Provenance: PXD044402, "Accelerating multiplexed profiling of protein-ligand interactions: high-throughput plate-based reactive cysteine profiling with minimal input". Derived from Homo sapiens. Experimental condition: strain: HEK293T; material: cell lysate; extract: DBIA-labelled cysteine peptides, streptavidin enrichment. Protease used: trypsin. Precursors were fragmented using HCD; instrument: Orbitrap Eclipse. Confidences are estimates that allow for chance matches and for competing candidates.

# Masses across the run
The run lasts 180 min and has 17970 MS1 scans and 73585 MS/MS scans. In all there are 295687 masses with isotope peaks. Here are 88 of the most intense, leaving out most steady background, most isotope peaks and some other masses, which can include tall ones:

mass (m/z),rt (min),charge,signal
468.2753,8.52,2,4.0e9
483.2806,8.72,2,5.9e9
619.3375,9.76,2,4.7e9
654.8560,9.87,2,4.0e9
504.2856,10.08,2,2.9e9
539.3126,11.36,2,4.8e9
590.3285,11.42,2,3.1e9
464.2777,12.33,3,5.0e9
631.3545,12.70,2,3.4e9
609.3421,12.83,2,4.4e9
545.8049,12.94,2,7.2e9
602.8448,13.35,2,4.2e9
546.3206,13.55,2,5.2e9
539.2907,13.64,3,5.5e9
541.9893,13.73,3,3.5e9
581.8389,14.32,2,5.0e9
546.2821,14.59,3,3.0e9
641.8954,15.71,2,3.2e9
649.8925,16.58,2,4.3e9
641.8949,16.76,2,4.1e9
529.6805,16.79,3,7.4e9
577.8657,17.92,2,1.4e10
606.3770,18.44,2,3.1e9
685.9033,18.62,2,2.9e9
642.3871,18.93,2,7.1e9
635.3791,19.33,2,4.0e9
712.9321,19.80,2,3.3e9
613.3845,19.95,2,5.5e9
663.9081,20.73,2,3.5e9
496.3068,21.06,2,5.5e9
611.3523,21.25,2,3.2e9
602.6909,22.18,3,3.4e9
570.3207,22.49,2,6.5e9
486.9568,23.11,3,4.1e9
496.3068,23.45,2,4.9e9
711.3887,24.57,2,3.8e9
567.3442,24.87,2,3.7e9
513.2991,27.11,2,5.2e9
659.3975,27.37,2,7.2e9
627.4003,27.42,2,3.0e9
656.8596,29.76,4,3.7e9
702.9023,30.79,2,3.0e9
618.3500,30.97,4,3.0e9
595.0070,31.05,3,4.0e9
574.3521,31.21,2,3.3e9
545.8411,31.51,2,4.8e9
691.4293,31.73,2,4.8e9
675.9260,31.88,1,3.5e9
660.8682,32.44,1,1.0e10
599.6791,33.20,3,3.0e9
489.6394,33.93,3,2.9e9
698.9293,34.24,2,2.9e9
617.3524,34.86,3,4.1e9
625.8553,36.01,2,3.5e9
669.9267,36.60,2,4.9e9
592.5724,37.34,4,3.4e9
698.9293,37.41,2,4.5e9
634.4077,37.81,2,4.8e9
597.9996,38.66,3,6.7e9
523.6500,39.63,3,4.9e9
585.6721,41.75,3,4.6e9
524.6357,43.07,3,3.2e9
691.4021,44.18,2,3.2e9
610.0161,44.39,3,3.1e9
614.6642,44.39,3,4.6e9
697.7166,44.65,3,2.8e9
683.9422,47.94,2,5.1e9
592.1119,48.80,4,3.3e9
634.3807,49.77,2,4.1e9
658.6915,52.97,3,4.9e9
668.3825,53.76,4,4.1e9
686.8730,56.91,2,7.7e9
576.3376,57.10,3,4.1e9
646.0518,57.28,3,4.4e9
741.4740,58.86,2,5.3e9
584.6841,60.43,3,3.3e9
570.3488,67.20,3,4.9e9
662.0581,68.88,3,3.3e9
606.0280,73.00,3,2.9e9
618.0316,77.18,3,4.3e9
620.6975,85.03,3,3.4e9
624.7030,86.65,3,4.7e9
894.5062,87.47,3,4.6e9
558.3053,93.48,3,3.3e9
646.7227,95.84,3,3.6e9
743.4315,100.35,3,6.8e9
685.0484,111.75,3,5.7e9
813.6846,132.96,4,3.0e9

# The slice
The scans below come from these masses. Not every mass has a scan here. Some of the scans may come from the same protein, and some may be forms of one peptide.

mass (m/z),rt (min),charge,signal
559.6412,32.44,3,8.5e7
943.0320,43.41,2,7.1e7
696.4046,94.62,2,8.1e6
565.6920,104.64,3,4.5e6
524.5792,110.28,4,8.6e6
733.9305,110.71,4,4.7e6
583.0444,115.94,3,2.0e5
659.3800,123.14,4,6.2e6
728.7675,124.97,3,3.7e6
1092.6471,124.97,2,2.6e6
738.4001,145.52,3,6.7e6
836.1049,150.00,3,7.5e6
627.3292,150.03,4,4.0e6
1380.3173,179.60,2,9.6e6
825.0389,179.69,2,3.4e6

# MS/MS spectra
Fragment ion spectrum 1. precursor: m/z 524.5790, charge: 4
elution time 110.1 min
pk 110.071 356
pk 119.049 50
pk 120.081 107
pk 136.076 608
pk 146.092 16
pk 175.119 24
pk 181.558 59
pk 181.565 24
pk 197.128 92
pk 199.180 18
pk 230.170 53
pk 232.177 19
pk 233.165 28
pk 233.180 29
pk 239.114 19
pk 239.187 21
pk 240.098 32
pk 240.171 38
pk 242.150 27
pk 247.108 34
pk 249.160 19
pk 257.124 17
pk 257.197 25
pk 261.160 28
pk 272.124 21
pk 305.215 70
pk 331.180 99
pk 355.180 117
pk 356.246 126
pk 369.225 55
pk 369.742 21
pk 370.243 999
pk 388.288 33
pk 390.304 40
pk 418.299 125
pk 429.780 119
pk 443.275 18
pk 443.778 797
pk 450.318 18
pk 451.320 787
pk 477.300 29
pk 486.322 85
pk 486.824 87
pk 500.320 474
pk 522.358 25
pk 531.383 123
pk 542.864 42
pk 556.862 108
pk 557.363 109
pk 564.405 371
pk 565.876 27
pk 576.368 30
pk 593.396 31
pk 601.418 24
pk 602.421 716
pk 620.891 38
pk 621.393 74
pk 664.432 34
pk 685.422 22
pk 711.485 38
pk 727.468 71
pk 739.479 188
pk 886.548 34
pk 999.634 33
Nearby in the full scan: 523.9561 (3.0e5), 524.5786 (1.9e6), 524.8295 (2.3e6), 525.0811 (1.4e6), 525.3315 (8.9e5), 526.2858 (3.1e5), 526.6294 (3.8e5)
Best hit: [TMTpro]-IIAHFLIQQYLK[TMTpro]
ID confidence: 0.99
Source protein: ATP-dependent DNA helicase Q1 (RECQL, P46063)
Peak assignments: y1 (451.320), y2 (564.405), y3 (727.468), b1 (418.299), b2 (531.383), b3 (602.421), b4 (739.479), b4(2+) (370.243), b5 (886.548), b5(2+) (443.778), b6 (999.634), b6(2+) (500.320), b7(2+) (556.862), b8(2+) (620.891), a1 (390.304), a4 (711.485), int(FL-CO) (233.165), int(IQ) (242.150), int(QQ) (257.124), int(FL) (261.160), Imm-H (110.071), Imm-F (120.081), Imm-Y (136.076), tag ion (305.215), b7(2+) isotope (557.363)

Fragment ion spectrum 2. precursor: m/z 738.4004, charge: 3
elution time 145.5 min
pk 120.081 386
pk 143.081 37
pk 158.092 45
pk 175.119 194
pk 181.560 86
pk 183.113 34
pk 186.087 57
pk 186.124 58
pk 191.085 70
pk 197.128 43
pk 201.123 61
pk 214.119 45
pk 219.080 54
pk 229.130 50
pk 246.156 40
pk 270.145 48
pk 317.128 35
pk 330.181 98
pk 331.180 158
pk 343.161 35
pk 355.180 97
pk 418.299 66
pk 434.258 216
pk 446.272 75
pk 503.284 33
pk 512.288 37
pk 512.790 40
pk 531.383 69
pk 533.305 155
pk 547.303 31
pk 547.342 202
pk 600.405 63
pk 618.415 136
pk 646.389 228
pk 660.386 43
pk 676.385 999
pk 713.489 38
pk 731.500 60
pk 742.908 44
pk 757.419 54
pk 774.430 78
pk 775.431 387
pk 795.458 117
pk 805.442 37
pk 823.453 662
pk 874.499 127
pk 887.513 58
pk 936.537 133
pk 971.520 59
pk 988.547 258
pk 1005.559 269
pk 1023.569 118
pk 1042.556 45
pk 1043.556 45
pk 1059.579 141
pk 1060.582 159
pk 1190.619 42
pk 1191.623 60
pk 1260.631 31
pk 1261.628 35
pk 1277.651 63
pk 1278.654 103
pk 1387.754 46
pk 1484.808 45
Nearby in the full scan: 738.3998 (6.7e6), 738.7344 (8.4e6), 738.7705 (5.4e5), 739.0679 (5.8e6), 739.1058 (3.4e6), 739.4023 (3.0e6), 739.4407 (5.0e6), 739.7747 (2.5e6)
Best hit: [TMTpro]-ELEFLSMANVELSSLAR
ID confidence: 0.99
Source protein: Acidic leucine-rich nuclear phosphoprotein 32 family member E (ANP32E, Q9BTT0)
Peak assignments: y1 (175.119), y2 (246.156), y4 (446.272), y5 (533.305), y6 (646.389), y7 (775.431), y8 (874.499), y9 (988.547), y10 (1059.579), y11 (1190.619), y12 (1277.651), b1 (434.258), b2 (547.342), b3 (676.385), b4 (823.453), b5 (936.537), b6 (1023.569), y1-NH3 (158.092), y2-NH3 (229.130), y7-H2O (757.419), y9-NH3 (971.520), y10-NH3 (1042.556), y12-NH3 (1260.631), b4-H2O (805.442), b6-H2O (1005.559), a4 (795.458), int(LS-H2O) (183.113), int(AN) (186.087), int(NV-CO) (186.124), int(SM-CO) (191.085), int(LS) (201.123), int(NV) (214.119), int(SM) (219.080), int(MAN) (317.128), int(NVE) (343.161), int(LEFL) (503.284), Imm-F (120.081), y10-NH3 isotope (1043.556), y10 isotope (1060.582), y11 isotope (1191.623), y12-NH3 isotope (1261.628)

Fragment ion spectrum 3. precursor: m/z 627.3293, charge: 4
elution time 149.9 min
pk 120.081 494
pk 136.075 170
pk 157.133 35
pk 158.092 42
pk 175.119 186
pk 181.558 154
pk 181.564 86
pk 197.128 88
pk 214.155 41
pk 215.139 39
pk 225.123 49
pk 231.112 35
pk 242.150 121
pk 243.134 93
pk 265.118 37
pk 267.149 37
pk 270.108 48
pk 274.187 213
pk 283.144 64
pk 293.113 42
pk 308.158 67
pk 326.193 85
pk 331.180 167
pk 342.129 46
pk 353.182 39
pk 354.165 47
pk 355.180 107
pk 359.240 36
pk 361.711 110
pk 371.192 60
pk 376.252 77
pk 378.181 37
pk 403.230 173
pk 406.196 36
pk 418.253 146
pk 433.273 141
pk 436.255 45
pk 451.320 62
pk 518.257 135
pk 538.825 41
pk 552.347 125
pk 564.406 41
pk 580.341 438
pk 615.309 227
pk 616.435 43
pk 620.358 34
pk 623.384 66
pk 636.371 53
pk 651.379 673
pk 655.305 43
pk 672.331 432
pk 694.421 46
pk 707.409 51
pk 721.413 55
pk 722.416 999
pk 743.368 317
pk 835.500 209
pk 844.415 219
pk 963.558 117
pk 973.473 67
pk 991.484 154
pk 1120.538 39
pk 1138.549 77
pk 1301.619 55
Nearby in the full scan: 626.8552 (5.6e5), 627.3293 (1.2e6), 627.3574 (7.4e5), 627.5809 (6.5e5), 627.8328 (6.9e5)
Best hit: [TMTpro]-AGFAALQLEYFFTAGPDEVR
ID confidence: 0.99
Source protein: Obg-like ATPase 1 (OLA1, Q9NTK5)
Peak assignments: y1 (175.119), y2 (274.187), y3 (403.230), y4 (518.257), y5 (615.309), y5(2+) (308.158), y6 (672.331), y7 (743.368), y8 (844.415), y9 (991.484), y10 (1138.549), y11 (1301.619), b1 (376.252), b2 (433.273), b3 (580.341), b4 (651.379), b5 (722.416), b6 (835.500), b7 (963.558), y1-NH3 (158.092), y6-NH3 (655.305), y9-H2O (973.473), y10-H2O (1120.538), a3 (552.347), a4 (623.384), a5 (694.421), int(LQ-CO) (214.155), int(LE-CO) (215.139), int(LE-H2O) (225.123), int(LQ) (242.150), int(LE) (243.134), int(EY-CO) (265.118), int(GPD) (270.108), int(EY) (293.113), int(PDE) (342.129), int(QLE-H2O) (353.182), int(QLE) (371.192), int(LEY) (406.196), Imm-F (120.081), Imm-Y (136.075)

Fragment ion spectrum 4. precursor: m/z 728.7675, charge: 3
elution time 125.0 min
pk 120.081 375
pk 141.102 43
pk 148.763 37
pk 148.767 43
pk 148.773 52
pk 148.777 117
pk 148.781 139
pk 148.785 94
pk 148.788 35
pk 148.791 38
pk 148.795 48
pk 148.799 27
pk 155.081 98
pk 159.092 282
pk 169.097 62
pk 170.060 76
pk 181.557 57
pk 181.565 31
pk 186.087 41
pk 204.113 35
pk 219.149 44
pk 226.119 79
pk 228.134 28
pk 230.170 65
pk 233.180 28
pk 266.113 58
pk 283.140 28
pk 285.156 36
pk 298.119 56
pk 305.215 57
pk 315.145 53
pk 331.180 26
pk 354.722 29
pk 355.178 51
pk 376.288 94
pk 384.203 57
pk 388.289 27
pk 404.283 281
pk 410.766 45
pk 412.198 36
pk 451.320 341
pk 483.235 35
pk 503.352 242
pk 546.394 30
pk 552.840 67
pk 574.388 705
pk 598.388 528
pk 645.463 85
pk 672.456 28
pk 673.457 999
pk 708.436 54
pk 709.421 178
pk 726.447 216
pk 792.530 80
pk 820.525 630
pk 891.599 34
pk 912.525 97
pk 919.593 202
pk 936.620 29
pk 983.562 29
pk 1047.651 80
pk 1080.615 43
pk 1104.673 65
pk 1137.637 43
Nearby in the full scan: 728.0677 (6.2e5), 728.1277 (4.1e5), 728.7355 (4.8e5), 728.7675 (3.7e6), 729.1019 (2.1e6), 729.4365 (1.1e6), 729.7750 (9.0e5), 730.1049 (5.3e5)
Best hit: [TMTpro]-VVAVFVQGPAWQFK[TMTpro]
ID confidence: 0.99
Source protein: Parafibromin (CDC73, Q6P1J9)
Peak assignments: y1 (451.320), y2 (598.388), y3 (726.447), y4 (912.525), y5 (983.562), y6 (1080.615), y7 (1137.637), b1 (404.283), b2 (503.352), b3 (574.388), b4 (673.457), b5 (820.525), b6 (919.593), b7 (1047.651), b8 (1104.673), y3-H2O (708.436), y3-NH3 (709.421), a1 (376.288), a3 (546.394), a4 (645.463), a5 (792.530), a6 (891.599), int(PA-CO) (141.102), int(GP) (155.081), int(PA) (169.097), int(QG) (186.087), int(GPA) (226.119), int(VQ) (228.134), int(QGP) (283.140), int(VQG) (285.156), int(WQ) (315.145), int(PAW) (355.178), int(GPAW) (412.198), int(PAWQ) (483.235), Imm-F (120.081), Imm-W (159.092), tag ion (305.215)

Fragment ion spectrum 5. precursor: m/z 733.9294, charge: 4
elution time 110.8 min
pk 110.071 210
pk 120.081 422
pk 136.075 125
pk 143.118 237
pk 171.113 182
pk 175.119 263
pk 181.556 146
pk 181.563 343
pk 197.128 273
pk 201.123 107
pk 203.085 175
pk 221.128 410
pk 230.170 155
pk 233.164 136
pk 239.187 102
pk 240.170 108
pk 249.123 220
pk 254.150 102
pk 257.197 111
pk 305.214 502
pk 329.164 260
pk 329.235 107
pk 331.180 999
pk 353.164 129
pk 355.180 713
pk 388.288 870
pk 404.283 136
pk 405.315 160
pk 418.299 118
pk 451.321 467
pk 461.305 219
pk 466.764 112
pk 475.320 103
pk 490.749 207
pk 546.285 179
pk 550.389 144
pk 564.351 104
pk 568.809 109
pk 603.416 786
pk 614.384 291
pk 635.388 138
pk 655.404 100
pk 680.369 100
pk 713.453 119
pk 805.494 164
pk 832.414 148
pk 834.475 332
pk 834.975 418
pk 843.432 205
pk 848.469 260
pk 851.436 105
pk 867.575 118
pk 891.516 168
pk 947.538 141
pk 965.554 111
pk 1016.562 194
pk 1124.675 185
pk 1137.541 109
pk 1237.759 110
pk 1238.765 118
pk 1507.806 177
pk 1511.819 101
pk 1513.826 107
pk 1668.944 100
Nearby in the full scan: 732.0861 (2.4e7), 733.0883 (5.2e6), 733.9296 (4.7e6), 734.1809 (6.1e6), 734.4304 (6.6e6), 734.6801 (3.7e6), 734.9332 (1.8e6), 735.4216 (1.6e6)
Best hit: GLK[TMTpro]MAVTFIGNSTAIQELFK[TMTpro]R
ID confidence: 0.90
Source protein: Tubulin beta chain (TUBB, P07437)
Peak assignments: y1 (175.119), y4 (867.575), y6 (1124.675), y7 (1237.759), y12(2+) (834.475), b2 (171.113), b3 (603.416), b5 (805.494), b14(2+) (848.469), a2 (143.118), int(K[TMTpro]MA) (635.388), Imm-F (120.081), tag ion (305.214), y12(2+) isotope (834.975), y7 isotope (1238.765)

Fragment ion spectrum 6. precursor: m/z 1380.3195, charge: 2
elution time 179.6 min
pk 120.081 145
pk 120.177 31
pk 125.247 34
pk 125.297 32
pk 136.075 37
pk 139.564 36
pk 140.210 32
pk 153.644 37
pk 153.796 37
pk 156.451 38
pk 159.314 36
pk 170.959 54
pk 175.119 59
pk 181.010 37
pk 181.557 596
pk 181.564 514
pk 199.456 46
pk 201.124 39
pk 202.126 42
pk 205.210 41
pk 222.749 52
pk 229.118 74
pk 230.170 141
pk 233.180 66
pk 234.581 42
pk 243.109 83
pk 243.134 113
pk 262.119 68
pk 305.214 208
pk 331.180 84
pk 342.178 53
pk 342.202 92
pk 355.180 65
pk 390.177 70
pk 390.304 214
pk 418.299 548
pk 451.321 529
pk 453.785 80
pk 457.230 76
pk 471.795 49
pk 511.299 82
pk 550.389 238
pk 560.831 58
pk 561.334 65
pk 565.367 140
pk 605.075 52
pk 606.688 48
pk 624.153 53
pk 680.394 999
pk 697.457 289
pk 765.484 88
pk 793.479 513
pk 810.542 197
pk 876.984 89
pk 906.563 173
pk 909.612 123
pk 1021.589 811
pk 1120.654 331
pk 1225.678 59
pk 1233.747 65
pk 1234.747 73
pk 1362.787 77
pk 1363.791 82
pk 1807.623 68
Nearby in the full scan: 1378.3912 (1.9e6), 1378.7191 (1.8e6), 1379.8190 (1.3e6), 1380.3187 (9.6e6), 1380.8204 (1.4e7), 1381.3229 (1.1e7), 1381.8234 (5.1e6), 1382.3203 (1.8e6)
Best hit: [TMTpro]-LFDLLDVLEFNQVVIFVK[TMTpro]
ID confidence: 0.99
Source protein: Spliceosome RNA helicase DDX39B (DDX39B, Q13838)
Peak assignments: y1 (451.321), y2 (550.389), y3 (697.457), y4 (810.542), y5 (909.612), b1 (418.299), b2 (565.367), b3 (680.394), b4 (793.479), b5 (906.563), b6 (1021.589), b7 (1120.654), b8 (1233.747), b9 (1362.787), a1 (390.304), a4 (765.484), int(DL-CO) (201.124), int(DL) (229.118), int(NQ) (243.109), int(LE) (243.134), int(FN) (262.119), int(NQV) (342.178), int(DLL) (342.202), int(FNQ) (390.177), int(DLLD) (457.230), Imm-F (120.081), tag ion (305.214), b8 isotope (1234.747), b9 isotope (1363.791)

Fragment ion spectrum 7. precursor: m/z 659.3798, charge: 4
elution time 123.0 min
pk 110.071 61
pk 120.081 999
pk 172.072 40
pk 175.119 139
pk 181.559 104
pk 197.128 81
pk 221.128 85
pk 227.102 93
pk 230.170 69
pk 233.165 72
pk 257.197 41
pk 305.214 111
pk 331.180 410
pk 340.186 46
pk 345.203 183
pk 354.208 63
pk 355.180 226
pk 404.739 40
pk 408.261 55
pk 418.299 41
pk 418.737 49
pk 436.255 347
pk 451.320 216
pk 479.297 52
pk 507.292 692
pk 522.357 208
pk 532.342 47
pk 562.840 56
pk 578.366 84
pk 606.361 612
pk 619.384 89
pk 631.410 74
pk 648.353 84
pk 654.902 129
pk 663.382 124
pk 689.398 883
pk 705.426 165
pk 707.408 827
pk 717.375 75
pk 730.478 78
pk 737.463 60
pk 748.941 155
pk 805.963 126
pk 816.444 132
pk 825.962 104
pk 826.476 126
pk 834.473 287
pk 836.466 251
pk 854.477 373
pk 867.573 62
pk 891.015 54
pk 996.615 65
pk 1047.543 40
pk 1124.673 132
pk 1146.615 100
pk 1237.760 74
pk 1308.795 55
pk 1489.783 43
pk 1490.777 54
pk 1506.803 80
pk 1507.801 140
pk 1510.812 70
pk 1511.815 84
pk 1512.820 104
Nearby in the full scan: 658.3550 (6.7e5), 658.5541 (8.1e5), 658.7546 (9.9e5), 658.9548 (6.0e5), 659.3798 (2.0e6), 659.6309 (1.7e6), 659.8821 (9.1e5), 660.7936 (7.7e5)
Compared with scan 5, the neutral mass is about 298.20 Da lighter. The peaks in common include that scan's y1, y4, y6, y7 and y12(2+). Shifted by that mass: that scan's b5 to 507.292 (b2 here).
Best hit: [TMTpro]-MAVTFIGNSTAIQELFK[TMTpro]R
ID confidence: 0.99
Source protein: Tubulin beta chain (TUBB, P07437)
Peak assignments: y1 (175.119), y4 (867.573), y5 (996.615), y6 (1124.673), y6(2+) (562.840), y7 (1237.760), y7(2+) (619.384), y8 (1308.795), y8(2+) (654.902), y9(2+) (705.426), y10(2+) (748.941), y11(2+) (805.963), y12(2+) (834.473), y13(2+) (891.015), b1 (436.255), b2 (507.292), b3 (606.361), b4 (707.408), b5 (854.477), b12 (1510.812), y3-NH3 (737.463), y12-NH3(2+) (825.962), b4-H2O (689.398), b5-H2O (836.466), a1 (408.261), a2 (479.297), a3 (578.366), a5 (826.476), int(GN) (172.072), Imm-F (120.081), tag ion (305.214), b12 isotope (1511.815), b12 2nd isotope (1512.820)

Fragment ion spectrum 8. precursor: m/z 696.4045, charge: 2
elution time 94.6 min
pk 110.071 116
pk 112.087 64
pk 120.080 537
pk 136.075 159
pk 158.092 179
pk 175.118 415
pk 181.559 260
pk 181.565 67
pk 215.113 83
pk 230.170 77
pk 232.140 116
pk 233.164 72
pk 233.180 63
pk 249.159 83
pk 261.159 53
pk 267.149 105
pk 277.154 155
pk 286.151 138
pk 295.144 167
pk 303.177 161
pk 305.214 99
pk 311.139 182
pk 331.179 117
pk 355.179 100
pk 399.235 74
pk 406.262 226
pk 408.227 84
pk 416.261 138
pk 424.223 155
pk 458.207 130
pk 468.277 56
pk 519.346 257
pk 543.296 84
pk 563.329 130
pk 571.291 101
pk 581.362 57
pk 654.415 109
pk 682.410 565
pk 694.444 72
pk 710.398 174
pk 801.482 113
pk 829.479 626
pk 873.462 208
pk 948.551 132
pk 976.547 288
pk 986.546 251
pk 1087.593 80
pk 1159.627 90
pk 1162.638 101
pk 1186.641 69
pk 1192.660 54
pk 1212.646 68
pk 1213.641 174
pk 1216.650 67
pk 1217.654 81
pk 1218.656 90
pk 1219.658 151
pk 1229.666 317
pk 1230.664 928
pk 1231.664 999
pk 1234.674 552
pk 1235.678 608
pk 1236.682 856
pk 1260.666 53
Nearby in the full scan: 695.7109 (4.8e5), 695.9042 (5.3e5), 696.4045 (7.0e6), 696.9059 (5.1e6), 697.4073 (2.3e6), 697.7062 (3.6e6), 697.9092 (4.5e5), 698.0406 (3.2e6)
Best hit: [TMTpro]-TLYFFIAGR
ID confidence: 0.99
Source protein: Glycogen [starch] synthase, muscle (GYS1, P13807)
Peak assignments: y1 (175.118), y2 (232.140), y3 (303.177), y4 (416.261), y5 (563.329), y6 (710.398), y7 (873.462), y8 (986.546), b1 (406.262), b2 (519.346), b3 (682.410), b4 (829.479), b5 (976.547), y1-NH3 (158.092), y2-NH3 (215.113), y3-NH3 (286.151), y4-NH3 (399.235), a3 (654.415), a4 (801.482), a5 (948.551), int(FFI) (408.227), int(LYF) (424.223), int(YFF) (458.207), int(LYFF) (571.291), Imm-R-NH3 (112.087), Imm-F (120.080), Imm-Y (136.075), tag ion (305.214)

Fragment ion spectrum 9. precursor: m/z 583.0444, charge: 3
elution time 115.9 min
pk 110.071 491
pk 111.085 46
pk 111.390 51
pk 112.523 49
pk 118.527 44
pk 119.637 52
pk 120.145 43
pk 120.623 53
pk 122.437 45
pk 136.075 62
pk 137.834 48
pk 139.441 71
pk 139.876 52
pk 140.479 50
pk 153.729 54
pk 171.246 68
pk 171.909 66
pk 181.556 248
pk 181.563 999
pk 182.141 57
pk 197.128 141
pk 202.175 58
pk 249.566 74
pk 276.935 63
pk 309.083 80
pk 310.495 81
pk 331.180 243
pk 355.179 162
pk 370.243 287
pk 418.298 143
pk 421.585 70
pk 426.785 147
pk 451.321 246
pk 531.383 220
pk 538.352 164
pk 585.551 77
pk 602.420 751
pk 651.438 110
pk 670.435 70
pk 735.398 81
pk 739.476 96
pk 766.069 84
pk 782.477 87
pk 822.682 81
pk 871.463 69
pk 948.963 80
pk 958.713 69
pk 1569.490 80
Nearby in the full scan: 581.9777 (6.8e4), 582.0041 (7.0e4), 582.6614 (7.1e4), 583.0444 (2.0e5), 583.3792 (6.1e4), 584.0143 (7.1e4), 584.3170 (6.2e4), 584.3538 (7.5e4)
Best hit: [TMTpro]-LLAHLLMLSK[TMTpro]
ID confidence: 0.99
Source protein: Isoform T1 of Sestrin-1 (SESN1, Q9Y6P5-2)
Peak assignments: y1 (451.321), y2 (538.352), y3 (651.438), y4 (782.477), b1 (418.298), b2 (531.383), b3 (602.420), b4 (739.476), b4(2+) (370.243), b5(2+) (426.785), Imm-H (110.071)

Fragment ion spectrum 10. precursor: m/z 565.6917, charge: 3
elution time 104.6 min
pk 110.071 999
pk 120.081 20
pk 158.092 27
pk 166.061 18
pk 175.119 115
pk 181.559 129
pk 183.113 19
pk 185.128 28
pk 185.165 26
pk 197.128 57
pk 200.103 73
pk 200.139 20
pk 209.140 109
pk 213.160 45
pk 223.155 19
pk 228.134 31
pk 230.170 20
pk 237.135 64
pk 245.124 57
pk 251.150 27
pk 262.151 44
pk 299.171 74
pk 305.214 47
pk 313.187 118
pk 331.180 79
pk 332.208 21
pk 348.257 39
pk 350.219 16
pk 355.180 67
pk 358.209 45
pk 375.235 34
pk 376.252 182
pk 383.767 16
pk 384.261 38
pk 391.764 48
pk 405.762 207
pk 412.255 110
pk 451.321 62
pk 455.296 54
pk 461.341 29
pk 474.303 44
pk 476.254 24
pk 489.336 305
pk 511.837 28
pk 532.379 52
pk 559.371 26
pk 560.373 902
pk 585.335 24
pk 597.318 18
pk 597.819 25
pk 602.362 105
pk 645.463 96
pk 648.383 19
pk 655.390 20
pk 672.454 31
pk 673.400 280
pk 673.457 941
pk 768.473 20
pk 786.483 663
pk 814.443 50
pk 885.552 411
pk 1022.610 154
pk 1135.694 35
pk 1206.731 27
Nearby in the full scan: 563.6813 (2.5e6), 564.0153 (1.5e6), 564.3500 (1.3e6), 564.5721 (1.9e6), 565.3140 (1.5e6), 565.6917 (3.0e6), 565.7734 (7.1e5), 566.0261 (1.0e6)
Best hit: [TMTpro]-ALALHVLAQVISR
ID confidence: 0.99
Source protein: RNA polymerase II-associated protein 1 (RPAP1, Q9BWH6)
Peak assignments: y1 (175.119), y2 (262.151), y3 (375.235), y4 (474.303), y5 (602.362), y6 (673.400), y7 (786.483), y8 (885.552), y9 (1022.610), y10 (1135.694), y11 (1206.731), b1 (376.252), b2 (489.336), b3 (560.373), b4 (673.457), b5(2+) (405.762), b6(2+) (455.296), b7(2+) (511.837), y1-NH3 (158.092), y2-NH3 (245.124), y3-NH3 (358.209), y5-NH3 (585.335), y6-H2O (655.390), y7-H2O (768.473), a1 (348.257), a2 (461.341), a3 (532.379), a4 (645.463), int(LA) (185.128), int(VL-CO) (185.165), int(AQ) (200.103), int(QV-CO) (200.139), int(HV-CO) (209.140), int(VL) (213.160), int(LH-CO) (223.155), int(QV) (228.134), int(HV) (237.135), int(LH) (251.150), int(AQV) (299.171), int(LAQ) (313.187), int(LHV) (350.219), int(VLAQ) (412.255), Imm-H (110.071), tag ion (305.214)

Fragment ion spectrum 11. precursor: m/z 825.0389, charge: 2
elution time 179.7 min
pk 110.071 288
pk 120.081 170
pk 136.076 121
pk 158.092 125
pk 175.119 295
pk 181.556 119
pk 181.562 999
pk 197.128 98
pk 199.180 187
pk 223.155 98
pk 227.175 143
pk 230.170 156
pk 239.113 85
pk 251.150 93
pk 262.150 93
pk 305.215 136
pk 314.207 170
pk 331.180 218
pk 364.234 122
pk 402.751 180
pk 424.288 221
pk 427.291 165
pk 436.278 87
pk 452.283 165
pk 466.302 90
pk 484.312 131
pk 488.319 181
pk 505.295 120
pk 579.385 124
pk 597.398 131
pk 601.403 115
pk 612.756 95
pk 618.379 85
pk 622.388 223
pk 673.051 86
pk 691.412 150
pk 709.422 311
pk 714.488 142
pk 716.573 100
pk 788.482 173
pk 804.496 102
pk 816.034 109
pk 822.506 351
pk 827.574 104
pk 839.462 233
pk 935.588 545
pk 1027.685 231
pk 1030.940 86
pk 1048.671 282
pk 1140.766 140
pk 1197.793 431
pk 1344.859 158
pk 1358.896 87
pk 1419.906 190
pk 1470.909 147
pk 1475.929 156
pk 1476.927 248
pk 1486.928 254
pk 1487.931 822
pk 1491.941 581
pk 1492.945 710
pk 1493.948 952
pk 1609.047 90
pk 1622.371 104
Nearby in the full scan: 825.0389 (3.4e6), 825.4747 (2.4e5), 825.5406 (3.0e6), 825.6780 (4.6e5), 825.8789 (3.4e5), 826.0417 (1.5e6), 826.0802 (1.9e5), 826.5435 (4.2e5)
Best hit: [TMTpro]-FGLSLLLILLSR
ID confidence: 0.99
Source protein: Protein PAT1 homolog 1 (PATL1, Q86TB9)
Peak assignments: y1 (175.119), y2 (262.150), y4 (488.319), y5 (601.403), y6 (714.488), y7 (827.574), y9 (1027.685), y10 (1140.766), y11 (1197.793), b1 (452.283), b3 (622.388), b4 (709.422), b5 (822.506), b6 (935.588), b7 (1048.671), y1-NH3 (158.092), b4-H2O (691.412), b5-H2O (804.496), a1 (424.288), precursor-H2O(2+) (816.034), int(LSL) (314.207), int(LSLL) (427.291), Imm-F (120.081), tag ion (305.215)

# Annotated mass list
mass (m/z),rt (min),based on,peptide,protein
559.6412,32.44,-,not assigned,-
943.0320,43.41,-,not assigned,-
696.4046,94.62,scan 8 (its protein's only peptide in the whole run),[TMTpro]-TLYFFIAGR,GYS1 (rests on one peptide)
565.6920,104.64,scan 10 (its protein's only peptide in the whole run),[TMTpro]-ALALHVLAQVISR,RPAP1 (rests on one peptide)
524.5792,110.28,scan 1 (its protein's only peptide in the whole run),[TMTpro]-IIAHFLIQQYLK[TMTpro],RECQL (rests on one peptide)
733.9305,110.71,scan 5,GLK[TMTpro]MAVTFIGNSTAIQELFK[TMTpro]R,TUBB
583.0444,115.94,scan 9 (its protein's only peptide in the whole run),[TMTpro]-LLAHLLMLSK[TMTpro],SESN1 (rests on one peptide)
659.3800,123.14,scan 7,[TMTpro]-MAVTFIGNSTAIQELFK[TMTpro]R,TUBB
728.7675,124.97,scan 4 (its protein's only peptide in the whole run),[TMTpro]-VVAVFVQGPAWQFK[TMTpro],CDC73 (rests on one peptide)
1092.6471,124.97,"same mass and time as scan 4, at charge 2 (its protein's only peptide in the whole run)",[TMTpro]-VVAVFVQGPAWQFK[TMTpro],CDC73 (rests on one peptide)
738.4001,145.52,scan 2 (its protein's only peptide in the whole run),[TMTpro]-ELEFLSMANVELSSLAR,ANP32E (rests on one peptide)
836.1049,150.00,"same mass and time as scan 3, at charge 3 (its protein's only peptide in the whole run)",[TMTpro]-AGFAALQLEYFFTAGPDEVR,OLA1 (rests on one peptide)
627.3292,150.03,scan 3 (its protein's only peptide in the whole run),[TMTpro]-AGFAALQLEYFFTAGPDEVR,OLA1 (rests on one peptide)
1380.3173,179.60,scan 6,[TMTpro]-LFDLLDVLEFNQVVIFVK[TMTpro],DDX39B
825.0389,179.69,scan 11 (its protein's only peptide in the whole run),[TMTpro]-FGLSLLLILLSR,PATL1 (rests on one peptide)

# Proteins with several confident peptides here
- Scans 5 and 7: 2 peptides of Tubulin beta chain (TUBB, P07437). These scans cover residues 360-380 of its 444 residues.